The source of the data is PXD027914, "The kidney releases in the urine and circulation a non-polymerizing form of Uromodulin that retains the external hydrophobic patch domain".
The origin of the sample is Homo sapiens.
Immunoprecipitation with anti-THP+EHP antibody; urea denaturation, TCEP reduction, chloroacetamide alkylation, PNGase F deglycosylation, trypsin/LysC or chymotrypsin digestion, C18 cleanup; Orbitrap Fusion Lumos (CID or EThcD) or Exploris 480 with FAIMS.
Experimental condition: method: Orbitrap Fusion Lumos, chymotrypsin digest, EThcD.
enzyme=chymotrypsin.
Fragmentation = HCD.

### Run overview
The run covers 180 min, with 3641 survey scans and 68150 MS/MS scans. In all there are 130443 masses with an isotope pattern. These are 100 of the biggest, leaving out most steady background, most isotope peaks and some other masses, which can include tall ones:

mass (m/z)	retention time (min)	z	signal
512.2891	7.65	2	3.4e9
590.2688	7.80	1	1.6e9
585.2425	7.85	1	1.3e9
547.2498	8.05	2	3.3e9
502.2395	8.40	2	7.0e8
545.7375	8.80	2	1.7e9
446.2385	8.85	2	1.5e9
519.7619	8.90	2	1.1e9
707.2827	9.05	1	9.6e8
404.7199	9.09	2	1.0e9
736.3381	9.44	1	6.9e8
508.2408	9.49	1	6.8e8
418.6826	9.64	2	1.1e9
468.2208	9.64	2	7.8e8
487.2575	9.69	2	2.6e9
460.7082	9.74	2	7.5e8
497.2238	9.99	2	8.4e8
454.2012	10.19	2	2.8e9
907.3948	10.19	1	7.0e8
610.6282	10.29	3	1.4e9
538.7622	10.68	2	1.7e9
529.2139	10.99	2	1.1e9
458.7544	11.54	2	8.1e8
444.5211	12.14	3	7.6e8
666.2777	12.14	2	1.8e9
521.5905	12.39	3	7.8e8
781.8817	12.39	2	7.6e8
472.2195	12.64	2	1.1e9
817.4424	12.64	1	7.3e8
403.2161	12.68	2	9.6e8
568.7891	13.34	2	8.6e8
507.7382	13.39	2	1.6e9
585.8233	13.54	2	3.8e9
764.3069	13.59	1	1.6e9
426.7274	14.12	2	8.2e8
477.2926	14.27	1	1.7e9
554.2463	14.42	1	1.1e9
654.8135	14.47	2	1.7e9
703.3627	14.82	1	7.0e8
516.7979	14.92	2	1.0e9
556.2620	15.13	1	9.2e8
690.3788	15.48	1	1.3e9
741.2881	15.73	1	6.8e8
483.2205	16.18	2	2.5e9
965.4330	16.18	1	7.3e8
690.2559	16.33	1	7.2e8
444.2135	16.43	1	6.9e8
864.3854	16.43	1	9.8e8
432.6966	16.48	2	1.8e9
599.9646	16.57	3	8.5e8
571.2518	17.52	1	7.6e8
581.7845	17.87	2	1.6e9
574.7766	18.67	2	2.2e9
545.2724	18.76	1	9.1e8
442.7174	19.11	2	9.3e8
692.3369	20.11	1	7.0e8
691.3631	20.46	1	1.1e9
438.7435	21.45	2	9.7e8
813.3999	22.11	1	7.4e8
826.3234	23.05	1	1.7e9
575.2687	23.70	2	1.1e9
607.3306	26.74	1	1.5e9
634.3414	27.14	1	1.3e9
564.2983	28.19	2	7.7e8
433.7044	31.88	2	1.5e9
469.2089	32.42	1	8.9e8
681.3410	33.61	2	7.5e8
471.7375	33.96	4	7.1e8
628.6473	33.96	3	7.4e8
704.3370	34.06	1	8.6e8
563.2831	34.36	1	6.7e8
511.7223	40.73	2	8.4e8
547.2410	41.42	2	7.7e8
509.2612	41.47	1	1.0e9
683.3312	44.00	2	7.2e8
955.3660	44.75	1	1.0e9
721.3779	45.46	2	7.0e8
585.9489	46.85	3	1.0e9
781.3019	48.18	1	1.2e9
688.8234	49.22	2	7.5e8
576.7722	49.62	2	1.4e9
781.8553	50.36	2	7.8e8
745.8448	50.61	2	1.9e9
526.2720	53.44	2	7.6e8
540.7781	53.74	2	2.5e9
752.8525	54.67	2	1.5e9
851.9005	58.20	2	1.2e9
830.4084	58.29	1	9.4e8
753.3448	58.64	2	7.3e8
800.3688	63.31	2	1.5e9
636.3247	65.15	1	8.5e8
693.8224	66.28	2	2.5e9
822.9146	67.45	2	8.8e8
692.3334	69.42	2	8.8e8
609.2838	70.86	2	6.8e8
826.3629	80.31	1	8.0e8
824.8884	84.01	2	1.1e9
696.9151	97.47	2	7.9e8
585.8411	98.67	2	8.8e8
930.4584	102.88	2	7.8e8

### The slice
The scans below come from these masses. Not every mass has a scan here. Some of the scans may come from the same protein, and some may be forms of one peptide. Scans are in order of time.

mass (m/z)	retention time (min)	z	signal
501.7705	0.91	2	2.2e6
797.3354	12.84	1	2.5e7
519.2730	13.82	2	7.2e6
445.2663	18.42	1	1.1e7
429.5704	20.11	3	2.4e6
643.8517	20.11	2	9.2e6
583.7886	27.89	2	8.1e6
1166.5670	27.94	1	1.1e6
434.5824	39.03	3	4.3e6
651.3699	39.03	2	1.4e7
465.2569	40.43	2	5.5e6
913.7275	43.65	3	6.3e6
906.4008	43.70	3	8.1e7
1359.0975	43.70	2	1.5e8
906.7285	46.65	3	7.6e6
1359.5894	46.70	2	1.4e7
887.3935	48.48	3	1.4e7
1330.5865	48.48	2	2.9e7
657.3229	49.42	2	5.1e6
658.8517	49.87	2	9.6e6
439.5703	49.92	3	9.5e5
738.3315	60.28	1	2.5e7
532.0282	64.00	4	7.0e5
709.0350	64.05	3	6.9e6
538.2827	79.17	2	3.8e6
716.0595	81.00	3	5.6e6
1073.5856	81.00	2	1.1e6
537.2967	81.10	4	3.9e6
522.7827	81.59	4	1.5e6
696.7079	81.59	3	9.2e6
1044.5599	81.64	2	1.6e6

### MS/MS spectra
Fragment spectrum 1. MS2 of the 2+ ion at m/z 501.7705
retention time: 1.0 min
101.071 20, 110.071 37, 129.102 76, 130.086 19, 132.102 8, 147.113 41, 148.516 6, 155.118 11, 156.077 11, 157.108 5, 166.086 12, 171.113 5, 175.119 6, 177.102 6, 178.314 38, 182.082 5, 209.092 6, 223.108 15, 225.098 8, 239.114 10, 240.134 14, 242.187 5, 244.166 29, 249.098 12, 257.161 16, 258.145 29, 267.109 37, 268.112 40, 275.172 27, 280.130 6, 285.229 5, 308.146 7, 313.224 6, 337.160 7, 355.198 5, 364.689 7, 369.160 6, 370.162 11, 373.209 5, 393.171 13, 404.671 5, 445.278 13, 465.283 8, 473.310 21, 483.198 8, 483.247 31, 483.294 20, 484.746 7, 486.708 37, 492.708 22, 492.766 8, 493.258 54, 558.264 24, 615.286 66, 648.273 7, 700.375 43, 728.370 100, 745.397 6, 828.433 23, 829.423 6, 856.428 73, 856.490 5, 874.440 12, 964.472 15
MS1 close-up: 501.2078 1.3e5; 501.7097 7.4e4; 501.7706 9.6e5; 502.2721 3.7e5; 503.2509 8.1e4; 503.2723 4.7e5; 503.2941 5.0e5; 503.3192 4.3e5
Sequence: RGNTEGLQK
P(correct): 99%
From: Apolipoprotein A-IV (APOA4, P06727)
Identified fragments:
- 147.113: y1
- 275.172: y2
- 445.278: y4
- 558.264: b5
- 615.286: b6
- 308.146: b6 2+
- 728.370: b7
- 364.689: b7 2+
- 856.428: b8
- 129.102: y1-H2O
- 130.086: y1-NH3
- 257.161: y2-H2O
- 258.145: y2-NH3
- 700.375: a7
- 828.433: a8
- 492.766: precursor-H2O 2+
- 493.258: precursor-NH3 2+
- 101.071: imm Q

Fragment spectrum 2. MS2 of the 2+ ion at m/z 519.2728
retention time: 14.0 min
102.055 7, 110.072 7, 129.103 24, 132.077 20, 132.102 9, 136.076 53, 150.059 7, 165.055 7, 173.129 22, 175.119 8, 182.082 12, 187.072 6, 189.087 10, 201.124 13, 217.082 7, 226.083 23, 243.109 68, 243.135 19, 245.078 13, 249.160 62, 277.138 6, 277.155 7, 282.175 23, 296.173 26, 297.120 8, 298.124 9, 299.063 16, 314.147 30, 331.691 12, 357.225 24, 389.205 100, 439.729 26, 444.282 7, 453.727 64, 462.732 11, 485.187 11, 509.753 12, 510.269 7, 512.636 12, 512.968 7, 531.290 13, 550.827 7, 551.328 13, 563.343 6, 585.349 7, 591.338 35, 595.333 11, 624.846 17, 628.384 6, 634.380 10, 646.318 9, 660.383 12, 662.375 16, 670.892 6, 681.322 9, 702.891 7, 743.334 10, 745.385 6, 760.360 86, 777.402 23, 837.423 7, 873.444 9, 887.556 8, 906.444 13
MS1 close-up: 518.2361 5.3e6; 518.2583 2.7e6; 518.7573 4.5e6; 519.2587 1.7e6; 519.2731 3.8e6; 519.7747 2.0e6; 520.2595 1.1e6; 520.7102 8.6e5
Sequence: SLRPHADEL
P(correct): 99%
From: Apolipoprotein A-IV (APOA4, P06727)
Identified fragments:
- 132.102: y1
- 681.322: y6
- 837.423: y7
- 201.124: b2
- 357.225: b3
- 591.338: b5
- 296.173: b5 2+
- 662.375: b6
- 331.691: b6 2+
- 777.402: b7
- 389.205: b7 2+
- 906.444: b8
- 453.727: b8 2+
- 243.135: y2-H2O
- 173.129: a2
- 563.343: a5
- 634.380: a6
- 510.269: precursor-H2O 2+
- 187.072: AD internal
- 217.082: DE-CO internal
- 245.078: DE internal
- 102.055: imm E
- 110.072: imm H

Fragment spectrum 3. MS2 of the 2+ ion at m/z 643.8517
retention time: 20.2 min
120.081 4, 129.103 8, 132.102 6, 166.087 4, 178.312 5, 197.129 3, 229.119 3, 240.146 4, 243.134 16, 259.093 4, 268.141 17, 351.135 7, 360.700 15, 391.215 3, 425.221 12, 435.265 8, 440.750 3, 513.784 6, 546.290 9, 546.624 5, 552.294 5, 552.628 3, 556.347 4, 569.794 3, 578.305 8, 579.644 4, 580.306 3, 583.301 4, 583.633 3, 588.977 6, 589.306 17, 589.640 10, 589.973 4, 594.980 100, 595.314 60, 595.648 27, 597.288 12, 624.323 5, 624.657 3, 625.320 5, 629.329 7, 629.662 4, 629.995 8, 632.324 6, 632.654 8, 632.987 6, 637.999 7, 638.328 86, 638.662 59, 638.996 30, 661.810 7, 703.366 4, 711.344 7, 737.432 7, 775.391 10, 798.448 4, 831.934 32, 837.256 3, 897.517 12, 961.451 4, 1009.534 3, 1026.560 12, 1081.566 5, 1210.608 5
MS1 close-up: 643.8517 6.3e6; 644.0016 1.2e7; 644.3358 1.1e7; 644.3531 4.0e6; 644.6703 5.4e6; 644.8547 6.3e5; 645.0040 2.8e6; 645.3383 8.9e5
Sequence: KAKIDQNVEEL
P(correct): 90%
From: Apolipoprotein A-IV (APOA4, P06727)
Identified fragments:
- 132.102: y1
- 556.347: b5
- 798.448: b7
- 897.517: b8
- 1026.560: b9
- 513.784: b9 2+
- 578.305: b10 2+
- 243.134: y2-H2O
- 391.215: b7-NH3 2+
- 440.750: b8-NH3 2+
- 1009.534: b9-NH3
- 569.794: b10-NH3 2+

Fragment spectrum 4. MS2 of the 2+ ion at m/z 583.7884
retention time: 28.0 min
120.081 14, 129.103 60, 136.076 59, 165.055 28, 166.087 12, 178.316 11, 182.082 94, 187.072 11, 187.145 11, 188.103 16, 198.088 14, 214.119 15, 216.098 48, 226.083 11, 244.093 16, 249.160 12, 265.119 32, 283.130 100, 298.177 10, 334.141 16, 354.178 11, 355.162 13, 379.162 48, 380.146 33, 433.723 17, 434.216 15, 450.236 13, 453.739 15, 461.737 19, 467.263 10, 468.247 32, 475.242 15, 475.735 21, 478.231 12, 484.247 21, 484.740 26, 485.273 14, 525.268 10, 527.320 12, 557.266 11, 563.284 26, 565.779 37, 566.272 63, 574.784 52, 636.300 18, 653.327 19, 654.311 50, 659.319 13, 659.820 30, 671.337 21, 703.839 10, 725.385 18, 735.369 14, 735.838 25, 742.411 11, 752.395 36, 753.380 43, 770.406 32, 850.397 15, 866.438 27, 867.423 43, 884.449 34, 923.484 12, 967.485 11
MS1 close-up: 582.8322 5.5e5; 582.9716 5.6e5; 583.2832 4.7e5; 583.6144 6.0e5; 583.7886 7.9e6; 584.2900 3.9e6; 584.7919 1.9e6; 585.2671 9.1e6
Sequence: QDKLGEVNTY
P(correct): 99%
From: Apolipoprotein A-IV (APOA4, P06727)
Identified fragments:
- 182.082: y1
- 283.130: y2
- 923.484: y8
- 244.093: b2
- 485.273: b4
- 671.337: b6
- 770.406: b7
- 884.449: b8
- 265.119: y2-H2O
- 379.162: y3-H2O
- 380.146: y3-NH3
- 478.231: y4-H2O
- 226.083: b2-H2O
- 354.178: b3-H2O
- 355.162: b3-NH3
- 467.263: b4-H2O
- 468.247: b4-NH3
- 525.268: b5-NH3
- 653.327: b6-H2O
- 654.311: b6-NH3
- 752.395: b7-H2O
- 753.380: b7-NH3
- 866.438: b8-H2O
- 867.423: b8-NH3
- 433.723: b8-H2O 2+
- 434.216: b8-NH3 2+
- 967.485: b9-H2O
- 484.247: b9-H2O 2+
- 484.740: b9-NH3 2+
- 216.098: a2
- 742.411: a7
- 574.784: precursor-H2O 2+
- 187.072: GE internal
- 214.119: VN internal
- 136.076: imm Y

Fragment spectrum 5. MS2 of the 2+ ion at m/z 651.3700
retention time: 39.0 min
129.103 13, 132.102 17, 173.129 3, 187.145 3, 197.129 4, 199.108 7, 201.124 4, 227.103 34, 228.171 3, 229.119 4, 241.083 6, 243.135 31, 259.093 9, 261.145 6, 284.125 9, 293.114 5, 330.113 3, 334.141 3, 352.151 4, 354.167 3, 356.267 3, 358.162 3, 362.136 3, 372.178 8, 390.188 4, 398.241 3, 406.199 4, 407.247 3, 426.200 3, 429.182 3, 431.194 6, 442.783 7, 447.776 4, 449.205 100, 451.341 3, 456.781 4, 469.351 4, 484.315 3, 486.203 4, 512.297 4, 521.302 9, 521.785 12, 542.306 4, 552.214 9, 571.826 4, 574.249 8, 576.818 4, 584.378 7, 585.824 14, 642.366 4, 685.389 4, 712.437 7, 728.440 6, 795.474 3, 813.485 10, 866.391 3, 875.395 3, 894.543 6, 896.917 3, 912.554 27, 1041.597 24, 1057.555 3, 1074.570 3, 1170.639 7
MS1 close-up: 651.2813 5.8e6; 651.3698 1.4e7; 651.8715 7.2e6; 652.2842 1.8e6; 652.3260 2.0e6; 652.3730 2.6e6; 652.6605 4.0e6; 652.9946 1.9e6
Sequence: KVKIDQTVEEL
P(correct): 99%
From: Apolipoprotein A-IV (APOA4, P06727)
Identified fragments:
- 132.102: y1
- 261.145: y2
- 390.188: y3
- 1074.570: y9
- 228.171: b2
- 356.267: b3
- 469.351: b4
- 584.378: b5
- 712.437: b6
- 813.485: b7
- 407.247: b7 2+
- 912.554: b8
- 456.781: b8 2+
- 1041.597: b9
- 521.302: b9 2+
- 1170.639: b10
- 585.824: b10 2+
- 243.135: y2-H2O
- 372.178: y3-H2O
- 451.341: b4-H2O
- 795.474: b7-H2O
- 398.241: b7-H2O 2+
- 894.543: b8-H2O
- 447.776: b8-H2O 2+
- 512.297: b9-H2O 2+
- 576.818: b10-H2O 2+
- 642.366: precursor-H2O 2+
- 173.129: TV-CO internal
- 201.124: TV internal
- 229.119: ID internal
- 241.083: EE-H2O internal
- 259.093: EE internal
- 358.162: VEE internal

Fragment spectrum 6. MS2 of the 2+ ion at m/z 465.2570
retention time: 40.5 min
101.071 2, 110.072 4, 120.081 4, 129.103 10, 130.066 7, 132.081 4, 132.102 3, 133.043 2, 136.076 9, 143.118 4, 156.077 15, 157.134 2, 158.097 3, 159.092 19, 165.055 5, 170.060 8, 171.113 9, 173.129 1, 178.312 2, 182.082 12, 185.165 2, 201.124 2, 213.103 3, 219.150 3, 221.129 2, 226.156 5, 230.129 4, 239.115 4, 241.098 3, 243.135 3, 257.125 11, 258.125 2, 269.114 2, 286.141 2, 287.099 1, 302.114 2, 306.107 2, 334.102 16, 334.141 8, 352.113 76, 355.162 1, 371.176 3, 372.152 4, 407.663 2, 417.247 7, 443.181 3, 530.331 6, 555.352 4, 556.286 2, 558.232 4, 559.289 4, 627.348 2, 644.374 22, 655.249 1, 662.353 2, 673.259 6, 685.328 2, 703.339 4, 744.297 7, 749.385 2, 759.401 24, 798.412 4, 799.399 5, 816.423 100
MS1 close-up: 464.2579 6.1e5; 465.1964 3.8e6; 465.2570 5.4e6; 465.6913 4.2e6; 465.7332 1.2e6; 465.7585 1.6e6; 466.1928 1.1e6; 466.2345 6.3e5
Sequence: IGDNLREL
P(correct): 99%
From: Apolipoprotein A-IV (APOA4, P06727)
Identified fragments:
- 132.102: y1
- 417.247: y3
- 530.331: y4
- 644.374: y5
- 759.401: y6
- 816.423: y7
- 171.113: b2
- 286.141: b3
- 798.412: b7
- 243.135: y2-H2O
- 627.348: y5-NH3
- 799.399: y7-NH3
- 143.118: a2
- 287.099: GDN internal

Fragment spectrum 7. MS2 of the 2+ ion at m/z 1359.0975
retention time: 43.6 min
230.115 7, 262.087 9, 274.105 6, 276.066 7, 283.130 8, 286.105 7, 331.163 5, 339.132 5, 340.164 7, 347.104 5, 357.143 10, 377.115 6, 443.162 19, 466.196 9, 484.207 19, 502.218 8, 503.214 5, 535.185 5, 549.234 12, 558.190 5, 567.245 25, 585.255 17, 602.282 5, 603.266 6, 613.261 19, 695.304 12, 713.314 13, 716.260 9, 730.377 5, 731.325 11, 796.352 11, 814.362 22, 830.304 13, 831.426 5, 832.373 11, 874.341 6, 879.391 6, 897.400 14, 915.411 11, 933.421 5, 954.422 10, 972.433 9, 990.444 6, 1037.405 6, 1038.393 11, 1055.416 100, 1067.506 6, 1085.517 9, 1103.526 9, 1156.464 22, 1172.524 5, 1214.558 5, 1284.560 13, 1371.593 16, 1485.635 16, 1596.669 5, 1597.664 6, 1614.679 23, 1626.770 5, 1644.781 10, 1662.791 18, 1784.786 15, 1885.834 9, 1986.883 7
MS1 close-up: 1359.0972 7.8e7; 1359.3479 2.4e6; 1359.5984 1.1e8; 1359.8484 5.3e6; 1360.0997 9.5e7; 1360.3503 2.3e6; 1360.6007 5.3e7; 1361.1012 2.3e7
Sequence: EVDGTTQTTGIENSKTPQNSADC[Carbamidomethyl]TY
P(correct): 99%
Identified fragments:
- 283.130: y2
- 443.162: y3
- 558.190: y4
- 716.260: y6
- 830.304: y7
- 1055.416: y9
- 1156.464: y10
- 1284.560: y11
- 1371.593: y12
- 1485.635: y13
- 1614.679: y14
- 1784.786: y16
- 1885.834: y17
- 1986.883: y18
- 502.218: b5
- 603.266: b6
- 731.325: b7
- 832.373: b8
- 933.421: b9
- 990.444: b10
- 1103.526: b11
- 1662.791: b16
- 1037.405: y9-H2O
- 1038.393: y9-NH3
- 1596.669: y14-H2O
- 1597.664: y14-NH3
- 484.207: b5-H2O
- 585.255: b6-H2O
- 713.314: b7-H2O
- 814.362: b8-H2O
- 915.411: b9-H2O
- 972.433: b10-H2O
- 1085.517: b11-H2O
- 1214.558: b12-H2O
- 1644.781: b16-H2O
- 230.115: TQ internal
- 262.087: C[Carbamidomethyl]T internal
- 274.105: DGT internal
- 276.066: DC[Carbamidomethyl] internal
- 331.163: TTQ internal
- 340.164: PQN internal
- 347.104: ADC[Carbamidomethyl] internal
- 377.115: DC[Carbamidomethyl]T internal
- 613.261: PQNSAD internal

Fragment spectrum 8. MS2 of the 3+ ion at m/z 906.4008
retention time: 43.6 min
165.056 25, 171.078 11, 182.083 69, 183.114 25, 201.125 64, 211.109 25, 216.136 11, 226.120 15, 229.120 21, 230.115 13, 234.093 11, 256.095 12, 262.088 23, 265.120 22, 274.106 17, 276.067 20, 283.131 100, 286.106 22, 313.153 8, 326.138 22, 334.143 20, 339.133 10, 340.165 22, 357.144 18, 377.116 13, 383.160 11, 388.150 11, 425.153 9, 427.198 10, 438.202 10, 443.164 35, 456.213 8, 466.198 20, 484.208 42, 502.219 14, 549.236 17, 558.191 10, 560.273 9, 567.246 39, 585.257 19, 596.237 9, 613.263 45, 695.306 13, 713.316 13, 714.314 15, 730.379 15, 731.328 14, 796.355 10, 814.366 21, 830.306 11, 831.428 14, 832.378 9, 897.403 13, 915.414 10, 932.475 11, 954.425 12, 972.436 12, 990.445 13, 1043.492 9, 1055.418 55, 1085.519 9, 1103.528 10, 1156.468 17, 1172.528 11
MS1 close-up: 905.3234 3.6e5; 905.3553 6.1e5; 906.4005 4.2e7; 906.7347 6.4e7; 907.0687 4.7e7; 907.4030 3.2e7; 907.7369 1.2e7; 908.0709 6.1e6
Same neutral mass as scan 7, in a different charge state and at about the same time. Shared peaks include scan 7's b10, b11, y2, y3, y4, y7, y9 and y10.
Sequence: EVDGTTQTTGIENSKTPQNSADC[Carbamidomethyl]TY
P(correct): 99%
Identified fragments:
- 182.083: y1
- 283.131: y2
- 443.164: y3
- 558.191: y4
- 830.306: y7
- 1055.418: y9
- 1156.468: y10
- 229.120: b2
- 502.219: b5
- 731.328: b7
- 832.378: b8
- 990.445: b10
- 1103.528: b11
- 265.120: y2-H2O
- 425.153: y3-H2O
- 211.109: b2-H2O
- 326.138: b3-H2O
- 383.160: b4-H2O
- 484.208: b5-H2O
- 585.257: b6-H2O
- 713.316: b7-H2O
- 814.366: b8-H2O
- 915.414: b9-H2O
- 972.436: b10-H2O
- 1085.519: b11-H2O
- 201.125: a2
- 216.136: SK internal
- 226.120: PQ internal
- 230.115: TQ internal
- 234.093: C[Carbamidomethyl]T-CO internal
- 256.095: DGT-H2O internal
- 262.088: C[Carbamidomethyl]T internal
- 274.106: DGT internal
- 276.067: DC[Carbamidomethyl] internal
- 340.165: PQN internal
- 377.116: DC[Carbamidomethyl]T internal
- 388.150: NSAD internal
- 427.198: PQNS internal
- 613.263: PQNSAD internal

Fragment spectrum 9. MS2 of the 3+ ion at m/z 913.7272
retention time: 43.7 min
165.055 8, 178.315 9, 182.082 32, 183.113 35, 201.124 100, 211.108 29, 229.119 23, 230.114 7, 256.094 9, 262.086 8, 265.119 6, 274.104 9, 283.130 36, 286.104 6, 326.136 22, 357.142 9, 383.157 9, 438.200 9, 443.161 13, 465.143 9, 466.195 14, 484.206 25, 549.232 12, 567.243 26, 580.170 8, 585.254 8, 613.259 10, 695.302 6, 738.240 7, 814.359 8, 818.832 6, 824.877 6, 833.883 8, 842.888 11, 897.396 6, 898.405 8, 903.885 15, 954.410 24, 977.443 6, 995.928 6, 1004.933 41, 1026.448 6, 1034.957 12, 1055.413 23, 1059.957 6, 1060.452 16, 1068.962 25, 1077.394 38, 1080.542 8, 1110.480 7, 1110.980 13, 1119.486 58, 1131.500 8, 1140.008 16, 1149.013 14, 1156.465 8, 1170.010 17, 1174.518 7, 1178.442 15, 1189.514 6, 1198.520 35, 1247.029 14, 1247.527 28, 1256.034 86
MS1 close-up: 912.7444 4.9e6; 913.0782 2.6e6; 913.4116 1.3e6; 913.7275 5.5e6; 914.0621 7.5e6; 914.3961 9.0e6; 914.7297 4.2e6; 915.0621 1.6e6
Against scan 8, the neutral mass is about 21.98 Da heavier. Recurring here: scan 8's b2, y1, y2 and y3. Shifted by that mass: that scan's y4 to 580.170, y9 to 1077.394, y10 to 1178.442.
Sequence: EVDGTTQTTGIENSKTPQNSADC[Carbamidomethyl]TY and a sodium ion in place of a proton (+21.982 Da), position not fixed by the fragments
P(correct): 90%
Identified fragments:
- 182.082: y1
- 283.130: y2
- 443.161: y3
- 580.170: y4
- 738.240: y6
- 1077.394: y9
- 1178.442: y10
- 818.832: y14 2+
- 903.885: y16 2+
- 954.410: y17 2+
- 1004.933: y18 2+
- 1068.962: y19 2+
- 1119.486: y20 2+
- 1170.010: y21 2+
- 1198.520: y22 2+
- 1256.034: y23 2+
- 229.119: b2
- 1149.013: b22 2+
- 265.119: y2-H2O
- 995.928: y18-H2O 2+
- 1059.957: y19-H2O 2+
- 1060.452: y19-NH3 2+
- 1110.480: y20-H2O 2+
- 1110.980: y20-NH3 2+
- 1189.514: y22-H2O 2+
- 1247.029: y23-H2O 2+
- 1247.527: y23-NH3 2+
- 211.108: b2-H2O
- 326.136: b3-H2O
- 383.157: b4-H2O
- 484.206: b5-H2O
- 585.254: b6-H2O
- 814.359: b8-H2O
- 1140.008: b22-H2O 2+
- 201.124: a2
- 230.114: TQ internal
- 256.094: DGT-H2O internal
- 262.086: C[Carbamidomethyl]T internal
- 274.104: DGT internal

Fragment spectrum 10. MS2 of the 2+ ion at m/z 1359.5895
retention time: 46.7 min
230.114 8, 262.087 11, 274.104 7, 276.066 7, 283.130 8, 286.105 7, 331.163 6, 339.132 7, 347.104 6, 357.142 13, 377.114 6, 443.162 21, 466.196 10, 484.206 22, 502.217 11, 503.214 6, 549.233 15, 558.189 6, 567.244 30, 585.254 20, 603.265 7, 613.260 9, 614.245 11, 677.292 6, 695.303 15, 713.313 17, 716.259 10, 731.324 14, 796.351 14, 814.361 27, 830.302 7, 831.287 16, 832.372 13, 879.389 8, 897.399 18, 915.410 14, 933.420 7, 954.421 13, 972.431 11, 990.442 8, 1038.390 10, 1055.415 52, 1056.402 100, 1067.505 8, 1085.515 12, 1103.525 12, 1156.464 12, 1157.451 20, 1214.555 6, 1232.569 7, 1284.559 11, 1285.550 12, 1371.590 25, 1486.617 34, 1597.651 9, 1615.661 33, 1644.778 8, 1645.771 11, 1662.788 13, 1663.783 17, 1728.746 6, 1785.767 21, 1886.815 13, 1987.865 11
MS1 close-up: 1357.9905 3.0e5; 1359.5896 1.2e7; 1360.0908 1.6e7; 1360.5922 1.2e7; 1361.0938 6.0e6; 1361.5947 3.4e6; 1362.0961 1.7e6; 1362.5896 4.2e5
Compared with scan 8, the neutral mass is about 0.98 Da heavier. Shared peaks include scan 8's b10, b11, y2, y3, y4, y7, y9 and y10.
Sequence: EVDGTTQTTGIEN[Deamidated]SKTPQNSADC[Carbamidomethyl]TY
P(correct): 90%
Close rivals: EVDGTTQTTGIENSKTPQN[Deamidated]SADC[Carbamidomethyl]TY (confidence 5%)
Identified fragments (best match):
- 283.130: y2
- 443.162: y3
- 558.189: y4
- 716.259: y6
- 830.302: y7
- 1055.415: y9
- 1156.464: y10
- 1284.559: y11
- 1371.590: y12
- 1486.617: y13
- 1615.661: y14
- 1728.746: y15
- 1785.767: y16
- 1886.815: y17
- 1987.865: y18
- 502.217: b5
- 603.265: b6
- 731.324: b7
- 832.372: b8
- 933.420: b9
- 990.442: b10
- 1103.525: b11
- 1232.569: b12
- 1663.783: b16
- 1038.390: y9-NH3
- 677.292: y12-H2O 2+
- 1597.651: y14-H2O
- 484.206: b5-H2O
- 585.254: b6-H2O
- 713.313: b7-H2O
- 814.361: b8-H2O
- 915.410: b9-H2O
- 972.431: b10-H2O
- 1085.515: b11-H2O
- 1214.555: b12-H2O
- 1645.771: b16-H2O
- 230.114: TQ internal
- 262.087: C[Carbamidomethyl]T internal
- 274.104: DGT internal
- 276.066: DC[Carbamidomethyl] internal
- 331.163: TTQ internal
- 347.104: ADC[Carbamidomethyl] internal
- 377.114: DC[Carbamidomethyl]T internal
- 613.260: PQNSAD internal

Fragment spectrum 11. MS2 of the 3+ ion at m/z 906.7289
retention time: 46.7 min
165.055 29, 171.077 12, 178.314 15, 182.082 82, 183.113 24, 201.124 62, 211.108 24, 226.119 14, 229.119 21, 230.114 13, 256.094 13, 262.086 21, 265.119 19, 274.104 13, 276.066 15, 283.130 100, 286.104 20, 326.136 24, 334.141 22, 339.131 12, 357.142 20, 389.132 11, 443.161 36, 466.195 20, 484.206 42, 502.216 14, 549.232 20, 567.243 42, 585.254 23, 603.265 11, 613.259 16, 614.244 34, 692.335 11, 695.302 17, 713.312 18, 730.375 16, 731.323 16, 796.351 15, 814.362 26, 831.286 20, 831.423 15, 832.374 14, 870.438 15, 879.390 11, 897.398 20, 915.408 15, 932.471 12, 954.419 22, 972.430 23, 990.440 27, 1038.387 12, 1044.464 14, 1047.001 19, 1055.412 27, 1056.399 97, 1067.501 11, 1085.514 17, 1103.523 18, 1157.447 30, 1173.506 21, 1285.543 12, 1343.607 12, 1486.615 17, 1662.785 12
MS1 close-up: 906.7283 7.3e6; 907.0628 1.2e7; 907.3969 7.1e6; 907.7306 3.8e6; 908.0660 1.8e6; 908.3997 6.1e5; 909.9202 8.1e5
Same neutral mass as scan 10, in a different charge state and at about the same time. A modification may sit on another residue here, which would move the fragments between the two sites. The peaks in common include that scan's b6, b7, b8, b10, b11, y2, y3 and y13.
Sequence: EVDGTTQTTGIENSKTPQN[Deamidated]SADC[Carbamidomethyl]TY
P(correct): 90%
Identified fragments:
- 182.082: y1
- 283.130: y2
- 443.161: y3
- 831.286: y7
- 1056.399: y9
- 1157.447: y10
- 1285.543: y11
- 1486.615: y13
- 229.119: b2
- 502.216: b5
- 603.265: b6
- 731.323: b7
- 832.374: b8
- 990.440: b10
- 1103.523: b11
- 1662.785: b16
- 265.119: y2-H2O
- 1038.387: y9-H2O
- 211.108: b2-H2O
- 326.136: b3-H2O
- 484.206: b5-H2O
- 585.254: b6-H2O
- 713.312: b7-H2O
- 814.362: b8-H2O
- 915.408: b9-H2O
- 972.430: b10-H2O
- 1085.514: b11-H2O
- 201.124: a2
- 226.119: PQ internal
- 230.114: TQ internal
- 256.094: DGT-H2O internal
- 262.086: C[Carbamidomethyl]T internal
- 274.104: DGT internal
- 276.066: DC[Carbamidomethyl] internal
- 389.132: N[Deamidated]SAD internal
- 614.244: PQN[Deamidated]SAD internal

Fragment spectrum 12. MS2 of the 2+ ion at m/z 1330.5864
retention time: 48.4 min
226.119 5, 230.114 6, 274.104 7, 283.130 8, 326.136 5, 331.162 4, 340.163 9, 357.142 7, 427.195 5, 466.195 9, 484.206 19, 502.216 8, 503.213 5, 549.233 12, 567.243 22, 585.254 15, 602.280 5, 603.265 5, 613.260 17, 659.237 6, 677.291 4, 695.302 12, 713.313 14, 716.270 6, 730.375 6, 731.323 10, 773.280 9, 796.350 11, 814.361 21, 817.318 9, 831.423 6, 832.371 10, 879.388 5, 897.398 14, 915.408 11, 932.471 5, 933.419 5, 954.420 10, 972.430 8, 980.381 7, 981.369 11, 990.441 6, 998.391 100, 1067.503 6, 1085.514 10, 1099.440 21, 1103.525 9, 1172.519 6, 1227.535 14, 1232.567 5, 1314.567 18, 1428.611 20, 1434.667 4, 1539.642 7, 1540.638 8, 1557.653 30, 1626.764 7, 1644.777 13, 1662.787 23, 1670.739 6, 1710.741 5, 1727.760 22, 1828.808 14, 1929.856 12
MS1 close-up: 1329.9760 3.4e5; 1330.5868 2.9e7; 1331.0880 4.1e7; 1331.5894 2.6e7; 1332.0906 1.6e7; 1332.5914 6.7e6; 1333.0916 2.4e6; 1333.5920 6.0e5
Relative to scan 7, the neutral mass is about 57.02 Da lighter. Recurring here: scan 7's b6, b7, b8, b9, b10, b11, b16 and y2. Shifted by that mass: that scan's y6 to 659.237, y7 to 773.280, y9 to 998.391, y10 to 1099.440, y11 to 1227.535.
Sequence: EVDGTTQTTGIENSKTPQNSADCTY
P(correct): 99%
Identified fragments:
- 283.130: y2
- 659.237: y6
- 773.280: y7
- 998.391: y9
- 1099.440: y10
- 1227.535: y11
- 1314.567: y12
- 1428.611: y13
- 1557.653: y14
- 1670.739: y15
- 1727.760: y16
- 1828.808: y17
- 1929.856: y18
- 502.216: b5
- 603.265: b6
- 731.323: b7
- 832.371: b8
- 933.419: b9
- 990.441: b10
- 1103.525: b11
- 1232.567: b12
- 1662.787: b16
- 980.381: y9-H2O
- 981.369: y9-NH3
- 1539.642: y14-H2O
- 1540.638: y14-NH3
- 1710.741: y16-NH3
- 326.136: b3-H2O
- 484.206: b5-H2O
- 585.254: b6-H2O
- 713.313: b7-H2O
- 814.361: b8-H2O
- 915.408: b9-H2O
- 972.430: b10-H2O
- 1085.514: b11-H2O
- 1644.777: b16-H2O
- 226.119: PQ internal
- 230.114: TQ internal
- 274.104: DGT internal
- 331.162: TTQ internal
- 340.163: PQN internal
- 427.195: PQNS internal
- 613.260: PQNSAD internal

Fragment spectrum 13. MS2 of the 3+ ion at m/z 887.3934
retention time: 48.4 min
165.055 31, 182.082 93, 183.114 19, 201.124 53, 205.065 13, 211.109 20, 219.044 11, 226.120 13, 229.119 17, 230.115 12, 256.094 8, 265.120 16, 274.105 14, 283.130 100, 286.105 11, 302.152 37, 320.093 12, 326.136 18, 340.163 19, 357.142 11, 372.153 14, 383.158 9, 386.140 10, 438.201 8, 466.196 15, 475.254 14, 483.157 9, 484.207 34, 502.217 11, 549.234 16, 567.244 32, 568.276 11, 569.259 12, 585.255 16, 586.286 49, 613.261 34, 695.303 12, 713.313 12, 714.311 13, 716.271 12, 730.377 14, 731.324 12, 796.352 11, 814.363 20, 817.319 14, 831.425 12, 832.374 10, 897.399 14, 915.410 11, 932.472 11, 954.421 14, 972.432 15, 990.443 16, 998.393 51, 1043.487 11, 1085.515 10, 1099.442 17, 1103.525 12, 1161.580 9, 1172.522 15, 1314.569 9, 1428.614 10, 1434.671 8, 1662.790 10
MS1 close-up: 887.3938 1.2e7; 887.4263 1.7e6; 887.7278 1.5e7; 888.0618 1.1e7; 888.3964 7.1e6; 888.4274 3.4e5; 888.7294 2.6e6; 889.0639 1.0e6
The same neutral mass as scan 12, in a different charge state and at about the same time. The peaks in common include that scan's b10, b11, b16, y2, y9, y10, y12 and y13.
Sequence: EVDGTTQTTGIENSKTPQNSADCTY
P(correct): 99%
Identified fragments:
- 182.082: y1
- 283.130: y2
- 386.140: y3
- 998.393: y9
- 1099.442: y10
- 1314.569: y12
- 1428.614: y13
- 229.119: b2
- 502.217: b5
- 731.324: b7
- 832.374: b8
- 990.443: b10
- 1103.525: b11
- 1662.790: b16
- 265.120: y2-H2O
- 483.157: y4-H2O
- 211.109: b2-H2O
- 326.136: b3-H2O
- 383.158: b4-H2O
- 484.207: b5-H2O
- 585.255: b6-H2O
- 713.313: b7-H2O
- 814.363: b8-H2O
- 915.410: b9-H2O
- 972.432: b10-H2O
- 1085.515: b11-H2O
- 201.124: a2
- 205.065: CT internal
- 219.044: DC internal
- 226.120: PQ internal
- 230.115: TQ internal
- 256.094: DGT-H2O internal
- 274.105: DGT internal
- 320.093: DCT internal
- 340.163: PQN internal
- 613.261: PQNSAD internal

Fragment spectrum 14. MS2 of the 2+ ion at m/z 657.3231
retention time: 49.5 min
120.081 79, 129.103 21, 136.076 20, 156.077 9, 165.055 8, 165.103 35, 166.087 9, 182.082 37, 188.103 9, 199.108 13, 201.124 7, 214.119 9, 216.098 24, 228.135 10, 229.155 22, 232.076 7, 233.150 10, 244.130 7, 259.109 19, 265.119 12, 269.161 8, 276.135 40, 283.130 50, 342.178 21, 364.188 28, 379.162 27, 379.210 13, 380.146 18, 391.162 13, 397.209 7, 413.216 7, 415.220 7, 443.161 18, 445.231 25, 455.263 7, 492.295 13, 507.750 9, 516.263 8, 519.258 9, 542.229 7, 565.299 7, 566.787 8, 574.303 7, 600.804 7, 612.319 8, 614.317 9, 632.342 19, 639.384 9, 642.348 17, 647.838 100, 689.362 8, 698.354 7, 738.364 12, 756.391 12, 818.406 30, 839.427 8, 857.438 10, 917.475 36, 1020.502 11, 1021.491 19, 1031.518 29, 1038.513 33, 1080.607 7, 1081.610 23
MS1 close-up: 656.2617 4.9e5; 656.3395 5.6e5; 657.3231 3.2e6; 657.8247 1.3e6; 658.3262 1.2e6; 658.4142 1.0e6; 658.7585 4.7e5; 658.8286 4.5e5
Against scan 4, the neutral mass is about 147.07 Da heavier. Shared peaks include scan 4's y1 and y2. Shifted by that mass: that scan's b2 to 391.162 (b3 here), b4 to 632.342 (b5 here), b6 to 818.406 (b7 here), b7 to 917.475 (b8 here), b8 to 1031.518 (b9 here).
Sequence: FQDKLGEVNTY
P(correct): 99%
From: Apolipoprotein A-IV (APOA4, P06727)
Identified fragments:
- 182.082: y1
- 283.130: y2
- 1038.513: y9
- 276.135: b2
- 391.162: b3
- 519.258: b4
- 632.342: b5
- 689.362: b6
- 818.406: b7
- 917.475: b8
- 1031.518: b9
- 516.263: b9 2+
- 566.787: b10 2+
- 265.119: y2-H2O
- 379.162: y3-H2O
- 380.146: y3-NH3
- 1020.502: y9-H2O
- 1021.491: y9-NH3
- 259.109: b2-NH3
- 507.750: b9-NH3 2+
- 188.103: NT-CO internal
- 214.119: VN internal
- 216.098: NT internal
- 244.130: DK internal
- 120.081: imm F
- 136.076: imm Y

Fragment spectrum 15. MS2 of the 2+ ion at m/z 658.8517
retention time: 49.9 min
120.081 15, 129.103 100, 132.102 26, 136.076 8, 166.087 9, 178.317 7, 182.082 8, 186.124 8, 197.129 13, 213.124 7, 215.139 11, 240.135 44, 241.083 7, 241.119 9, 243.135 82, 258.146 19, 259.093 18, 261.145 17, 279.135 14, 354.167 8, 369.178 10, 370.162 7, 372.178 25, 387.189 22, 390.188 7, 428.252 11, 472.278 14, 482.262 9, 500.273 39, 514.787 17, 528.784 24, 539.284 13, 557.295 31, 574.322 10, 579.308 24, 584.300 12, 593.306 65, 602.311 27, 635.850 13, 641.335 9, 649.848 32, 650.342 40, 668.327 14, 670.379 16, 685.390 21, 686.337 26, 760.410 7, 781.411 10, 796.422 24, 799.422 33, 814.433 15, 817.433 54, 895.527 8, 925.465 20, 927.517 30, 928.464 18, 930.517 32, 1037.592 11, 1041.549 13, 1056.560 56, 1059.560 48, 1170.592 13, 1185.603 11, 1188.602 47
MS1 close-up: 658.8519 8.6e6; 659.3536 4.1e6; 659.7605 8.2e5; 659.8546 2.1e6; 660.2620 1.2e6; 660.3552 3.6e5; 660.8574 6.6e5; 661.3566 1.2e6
Sequence: KEEIGKELEEL
P(correct): 99%
From: Apolipoprotein A-IV (APOA4, P06727)
Identified fragments:
- 132.102: y1
- 261.145: y2
- 390.188: y3
- 760.410: y6
- 817.433: y7
- 930.517: y8
- 1059.560: y9
- 1188.602: y10
- 258.146: b2
- 387.189: b3
- 500.273: b4
- 557.295: b5
- 685.390: b6
- 814.433: b7
- 927.517: b8
- 1056.560: b9
- 528.784: b9 2+
- 1185.603: b10
- 593.306: b10 2+
- 243.135: y2-H2O
- 372.178: y3-H2O
- 799.422: y7-H2O
- 1041.549: y9-H2O
- 1170.592: y10-H2O
- 240.135: b2-H2O
- 241.119: b2-NH3
- 369.178: b3-H2O
- 370.162: b3-NH3
- 482.262: b4-H2O
- 539.284: b5-H2O
- 796.422: b7-H2O
- 584.300: b10-H2O 2+
- 472.278: a4
- 649.848: precursor-H2O 2+
- 650.342: precursor-NH3 2+
- 186.124: GK internal
- 241.083: EE-H2O internal
- 259.093: EE internal
- 428.252: EIGK internal

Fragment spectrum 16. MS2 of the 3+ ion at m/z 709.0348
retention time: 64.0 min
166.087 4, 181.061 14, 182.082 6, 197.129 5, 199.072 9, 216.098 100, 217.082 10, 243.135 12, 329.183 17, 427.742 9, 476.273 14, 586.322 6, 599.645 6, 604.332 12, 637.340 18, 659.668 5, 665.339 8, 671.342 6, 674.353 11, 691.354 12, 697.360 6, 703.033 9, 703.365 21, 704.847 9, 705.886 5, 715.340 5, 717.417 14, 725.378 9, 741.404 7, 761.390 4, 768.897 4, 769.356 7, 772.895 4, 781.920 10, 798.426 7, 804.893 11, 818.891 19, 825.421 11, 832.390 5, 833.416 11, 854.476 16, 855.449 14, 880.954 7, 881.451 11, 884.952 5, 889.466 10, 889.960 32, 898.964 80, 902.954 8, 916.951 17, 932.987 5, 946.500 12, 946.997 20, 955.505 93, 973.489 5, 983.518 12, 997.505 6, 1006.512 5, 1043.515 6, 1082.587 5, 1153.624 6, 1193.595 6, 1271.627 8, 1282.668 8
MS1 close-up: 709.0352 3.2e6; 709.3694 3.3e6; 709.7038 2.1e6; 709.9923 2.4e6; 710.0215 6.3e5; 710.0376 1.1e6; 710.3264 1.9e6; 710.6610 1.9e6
Sequence: SQLSNNAKEAVEHLQKSEL
P(correct): 99%
From: Apolipoprotein A-IV (APOA4, P06727)
Identified fragments:
- 476.273: y4
- 604.332: y5
- 717.417: y6
- 854.476: y7
- 427.742: y7 2+
- 983.518: y8
- 1082.587: y9
- 1153.624: y10
- 1282.668: y11
- 705.886: y12 2+
- 741.404: y13 2+
- 798.426: y14 2+
- 855.449: y15 2+
- 898.964: y16 2+
- 599.645: y16 3+
- 955.505: y17 2+
- 637.340: y17 3+
- 216.098: b2
- 329.183: b3
- 715.340: b7
- 1043.515: b10
- 1271.627: b12
- 704.847: b13 2+
- 761.390: b14 2+
- 825.421: b15 2+
- 889.466: b16 2+
- 932.987: b17 2+
- 997.505: b18 2+
- 243.135: y2-H2O
- 586.322: y5-H2O
- 889.960: y16-H2O 2+
- 946.500: y17-H2O 2+
- 946.997: y17-NH3 2+
- 199.072: b2-NH3
- 880.954: b16-NH3 2+
- 703.033: precursor-H2O 3+
- 703.365: precursor-NH3 3+
- 217.082: SE internal
- 881.451: b16-NH3 2+ isotope

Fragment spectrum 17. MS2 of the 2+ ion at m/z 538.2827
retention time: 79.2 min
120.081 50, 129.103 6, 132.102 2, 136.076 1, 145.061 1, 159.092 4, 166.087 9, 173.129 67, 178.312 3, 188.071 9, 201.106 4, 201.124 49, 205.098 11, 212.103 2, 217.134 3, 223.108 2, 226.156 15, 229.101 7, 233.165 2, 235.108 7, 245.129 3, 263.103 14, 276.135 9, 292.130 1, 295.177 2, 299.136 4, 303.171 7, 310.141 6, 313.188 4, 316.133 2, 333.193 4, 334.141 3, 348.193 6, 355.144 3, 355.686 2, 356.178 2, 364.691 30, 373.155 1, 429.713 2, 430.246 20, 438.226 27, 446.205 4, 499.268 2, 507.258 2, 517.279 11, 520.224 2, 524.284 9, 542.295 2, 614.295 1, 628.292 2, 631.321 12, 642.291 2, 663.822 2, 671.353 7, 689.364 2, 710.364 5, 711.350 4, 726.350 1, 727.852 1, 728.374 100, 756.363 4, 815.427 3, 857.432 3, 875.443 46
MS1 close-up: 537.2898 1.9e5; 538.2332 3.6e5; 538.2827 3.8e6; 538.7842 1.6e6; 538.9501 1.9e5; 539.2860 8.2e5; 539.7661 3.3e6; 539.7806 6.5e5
Sequence: SLFPNSPKW
P(correct): 99%
From: Matrilysin (MMP7, P09237)
Identified fragments:
- 205.098: y1
- 333.193: y2
- 430.246: y3
- 517.279: y4
- 631.321: y5
- 728.374: y6
- 364.691: y6 2+
- 875.443: y7
- 438.226: y7 2+
- 201.124: b2
- 348.193: b3
- 499.268: y4-H2O
- 614.295: y5-NH3
- 710.364: y6-H2O
- 711.350: y6-NH3
- 355.686: y6-H2O 2+
- 356.178: y6-NH3 2+
- 857.432: y7-H2O
- 429.713: y7-NH3 2+
- 726.350: b7-NH3
- 173.129: a2
- 212.103: PN internal
- 217.134: FP-CO internal
- 226.156: PK internal
- 245.129: FP internal
- 295.177: SPK-H2O internal
- 299.136: PNS internal
- 313.188: SPK internal
- 446.205: FPNS internal
- 524.284: PNSPK internal
- 120.081: imm F
- 159.092: imm W

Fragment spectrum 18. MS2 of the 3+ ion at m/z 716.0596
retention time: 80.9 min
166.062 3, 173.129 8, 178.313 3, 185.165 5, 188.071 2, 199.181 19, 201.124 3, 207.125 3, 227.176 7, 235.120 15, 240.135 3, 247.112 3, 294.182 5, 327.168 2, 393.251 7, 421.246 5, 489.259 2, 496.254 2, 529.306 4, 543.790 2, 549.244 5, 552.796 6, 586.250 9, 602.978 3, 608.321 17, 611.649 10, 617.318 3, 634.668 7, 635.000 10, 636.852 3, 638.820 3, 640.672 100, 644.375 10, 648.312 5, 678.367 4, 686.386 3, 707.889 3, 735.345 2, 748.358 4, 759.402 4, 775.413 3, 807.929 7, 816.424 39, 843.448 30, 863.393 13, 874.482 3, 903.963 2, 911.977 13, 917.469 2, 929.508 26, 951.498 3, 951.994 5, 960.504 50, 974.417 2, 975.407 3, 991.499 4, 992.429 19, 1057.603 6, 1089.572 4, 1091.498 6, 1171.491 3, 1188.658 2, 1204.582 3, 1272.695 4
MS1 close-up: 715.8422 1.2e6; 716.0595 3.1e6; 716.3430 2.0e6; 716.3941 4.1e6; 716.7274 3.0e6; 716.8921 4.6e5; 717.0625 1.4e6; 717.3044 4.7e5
Relative to scan 6, the neutral mass is about 1216.66 Da heavier. Shared peaks include that scan's y5, y6 and y7.
Sequence: LLPHANEVSQKIGDNLREL
P(correct): 99%
From: Apolipoprotein A-IV (APOA4, P06727)
Identified fragments:
- 644.375: y5
- 759.402: y6
- 816.424: y7
- 929.508: y8
- 1057.603: y9
- 529.306: y9 2+
- 1272.695: y11
- 636.852: y11 2+
- 686.386: y12 2+
- 807.929: y14 2+
- 843.448: y15 2+
- 911.977: y16 2+
- 608.321: y16 3+
- 960.504: y17 2+
- 640.672: y17 3+
- 678.367: y18 3+
- 227.176: b2
- 775.413: b7
- 874.482: b8
- 1089.572: b10
- 951.498: y17-H2O 2+
- 951.994: y17-NH3 2+
- 199.181: a2
- 207.125: PH-CO internal
- 235.120: PH internal
- 549.244: PHANE internal
- 648.312: PHANEV internal

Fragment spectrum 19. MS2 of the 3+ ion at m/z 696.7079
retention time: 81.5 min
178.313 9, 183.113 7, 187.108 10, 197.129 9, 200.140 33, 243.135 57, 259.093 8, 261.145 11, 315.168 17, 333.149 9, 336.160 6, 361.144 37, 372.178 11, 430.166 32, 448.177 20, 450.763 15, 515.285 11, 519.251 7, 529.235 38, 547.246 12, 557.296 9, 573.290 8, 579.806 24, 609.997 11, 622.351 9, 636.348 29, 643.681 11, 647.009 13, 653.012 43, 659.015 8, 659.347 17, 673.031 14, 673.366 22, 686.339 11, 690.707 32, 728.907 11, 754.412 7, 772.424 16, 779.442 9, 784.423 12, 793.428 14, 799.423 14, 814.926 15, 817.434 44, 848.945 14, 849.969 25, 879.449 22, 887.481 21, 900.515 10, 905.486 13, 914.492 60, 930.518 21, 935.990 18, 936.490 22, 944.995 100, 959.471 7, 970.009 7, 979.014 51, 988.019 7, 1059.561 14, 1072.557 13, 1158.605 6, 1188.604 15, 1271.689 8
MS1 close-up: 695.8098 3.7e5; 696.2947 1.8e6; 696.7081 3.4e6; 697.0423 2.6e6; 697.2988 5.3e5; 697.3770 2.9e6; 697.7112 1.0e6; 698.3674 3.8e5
Compared with scan 15, the neutral mass is about 771.41 Da heavier. Recurring here: that scan's y2, y7, y8, y9 and y10. Shifted by that mass, divided by the ion's charge: scan 15's b3 to 1158.605 (b10 here), b4 to 1271.689 (b11 here), b9 2+ to 914.492 (b16 2+ here), b10 2+ to 979.014 (b17 2+ here).
Sequence: AKDSEKLKEEIGKELEEL
P(correct): 99%
From: Apolipoprotein A-IV (APOA4, P06727)
Identified fragments:
- 261.145: y2
- 817.434: y7
- 930.518: y8
- 1059.561: y9
- 1188.604: y10
- 779.442: y13 2+
- 887.481: y15 2+
- 944.995: y16 2+
- 673.031: y17 3+
- 200.140: b2
- 315.168: b3
- 772.424: b7
- 900.515: b8
- 450.763: b8 2+
- 515.285: b9 2+
- 1158.605: b10
- 579.806: b10 2+
- 1271.689: b11
- 636.348: b11 2+
- 728.907: b13 2+
- 793.428: b14 2+
- 849.969: b15 2+
- 914.492: b16 2+
- 979.014: b17 2+
- 243.135: y2-H2O
- 372.178: y3-H2O
- 799.423: y7-H2O
- 935.990: y16-H2O 2+
- 936.490: y16-NH3 2+
- 183.113: b2-NH3
- 754.412: b7-H2O
- 784.423: b14-H2O 2+
- 905.486: b16-H2O 2+
- 970.009: b17-H2O 2+
- 690.707: precursor-H2O 3+
- 259.093: EE internal
- 673.366: y17 3+ isotope

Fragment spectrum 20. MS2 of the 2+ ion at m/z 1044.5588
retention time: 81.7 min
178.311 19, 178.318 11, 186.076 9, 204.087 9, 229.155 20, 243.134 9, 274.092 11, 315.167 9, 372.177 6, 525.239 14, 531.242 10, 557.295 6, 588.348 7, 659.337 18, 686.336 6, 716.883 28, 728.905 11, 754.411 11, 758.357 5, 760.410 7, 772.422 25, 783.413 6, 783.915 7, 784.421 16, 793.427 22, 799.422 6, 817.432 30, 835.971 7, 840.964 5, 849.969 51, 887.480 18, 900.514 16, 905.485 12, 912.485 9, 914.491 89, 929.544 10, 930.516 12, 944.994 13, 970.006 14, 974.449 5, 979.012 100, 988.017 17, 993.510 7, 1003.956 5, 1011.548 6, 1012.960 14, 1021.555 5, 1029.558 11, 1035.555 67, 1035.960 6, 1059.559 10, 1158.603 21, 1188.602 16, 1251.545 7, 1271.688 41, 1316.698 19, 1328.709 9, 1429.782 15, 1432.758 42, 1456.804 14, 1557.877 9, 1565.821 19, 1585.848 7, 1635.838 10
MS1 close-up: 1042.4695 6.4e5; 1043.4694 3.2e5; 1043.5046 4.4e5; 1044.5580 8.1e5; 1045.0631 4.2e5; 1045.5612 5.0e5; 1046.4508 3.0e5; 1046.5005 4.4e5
The same neutral mass as scan 19, at another charge and at about the same time. Shared peaks include scan 19's b16 2+, b17 2+, y7, y8, y9, y10, y15 2+ and y16 2+.
Sequence: AKDSEKLKEEIGKELEEL
P(correct): 99%
From: Apolipoprotein A-IV (APOA4, P06727)
Identified fragments:
- 760.410: y6
- 817.432: y7
- 930.516: y8
- 1059.559: y9
- 1188.602: y10
- 1316.698: y11
- 1429.782: y12
- 1557.877: y13
- 887.480: y15 2+
- 944.994: y16 2+
- 315.167: b3
- 531.242: b5
- 659.337: b6
- 772.422: b7
- 900.514: b8
- 1029.558: b9
- 1158.603: b10
- 1271.688: b11
- 1328.709: b12
- 1456.804: b13
- 728.905: b13 2+
- 1585.848: b14
- 793.427: b14 2+
- 849.969: b15 2+
- 914.491: b16 2+
- 979.012: b17 2+
- 243.134: y2-H2O
- 372.177: y3-H2O
- 799.422: y7-H2O
- 754.411: b7-H2O
- 1011.548: b9-H2O
- 784.421: b14-H2O 2+
- 840.964: b15-H2O 2+
- 905.485: b16-H2O 2+
- 970.006: b17-H2O 2+
- 1035.555: precursor-H2O 2+

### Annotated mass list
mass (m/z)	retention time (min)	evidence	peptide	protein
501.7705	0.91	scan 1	RGNTEGLQK	APOA4
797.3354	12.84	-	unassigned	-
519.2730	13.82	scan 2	SLRPHADEL	APOA4
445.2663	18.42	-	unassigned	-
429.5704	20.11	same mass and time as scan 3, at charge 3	KAKIDQNVEEL	APOA4
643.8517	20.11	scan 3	KAKIDQNVEEL	APOA4
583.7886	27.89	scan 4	QDKLGEVNTY	APOA4
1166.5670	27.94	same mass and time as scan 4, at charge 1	QDKLGEVNTY	APOA4
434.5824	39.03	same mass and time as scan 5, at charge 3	KVKIDQTVEEL	APOA4
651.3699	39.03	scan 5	KVKIDQTVEEL	APOA4
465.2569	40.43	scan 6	IGDNLREL	APOA4
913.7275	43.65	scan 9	EVDGTTQTTGIENSKTPQNSADC[Carbamidomethyl]TY with a sodium ion in place of a proton (+21.982 Da) (unlocalised)	-
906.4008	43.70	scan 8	EVDGTTQTTGIENSKTPQNSADC[Carbamidomethyl]TY	-
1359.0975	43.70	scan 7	EVDGTTQTTGIENSKTPQNSADC[Carbamidomethyl]TY	-
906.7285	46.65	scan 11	EVDGTTQTTGIENSKTPQN[Deamidated]SADC[Carbamidomethyl]TY	-
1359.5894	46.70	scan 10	EVDGTTQTTGIEN[Deamidated]SKTPQNSADC[Carbamidomethyl]TY (site uncertain)	-
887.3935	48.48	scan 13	EVDGTTQTTGIENSKTPQNSADCTY	-
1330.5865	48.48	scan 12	EVDGTTQTTGIENSKTPQNSADCTY	-
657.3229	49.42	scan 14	FQDKLGEVNTY	APOA4
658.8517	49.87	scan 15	KEEIGKELEEL	APOA4
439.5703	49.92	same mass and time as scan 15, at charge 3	KEEIGKELEEL	APOA4
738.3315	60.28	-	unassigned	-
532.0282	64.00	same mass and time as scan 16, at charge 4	SQLSNNAKEAVEHLQKSEL	APOA4
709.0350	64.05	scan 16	SQLSNNAKEAVEHLQKSEL	APOA4
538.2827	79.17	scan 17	SLFPNSPKW	MMP7
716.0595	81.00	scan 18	LLPHANEVSQKIGDNLREL	APOA4
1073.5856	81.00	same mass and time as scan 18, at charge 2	LLPHANEVSQKIGDNLREL	APOA4
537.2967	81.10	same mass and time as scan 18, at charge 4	LLPHANEVSQKIGDNLREL	APOA4
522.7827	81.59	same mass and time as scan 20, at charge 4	AKDSEKLKEEIGKELEEL	APOA4
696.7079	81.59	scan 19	AKDSEKLKEEIGKELEEL	APOA4
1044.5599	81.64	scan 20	AKDSEKLKEEIGKELEEL	APOA4

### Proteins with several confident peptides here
- Scans 1, 2, 3, 4, 5, 6, 14, 15, 16, 18, 19 and 20: 11 peptides of Apolipoprotein A-IV (APOA4, P06727). These scans cover residues 36-54, 62-72, 92-109, 113-131, 178-197, 209-219 and 279-287 of its 396 residues.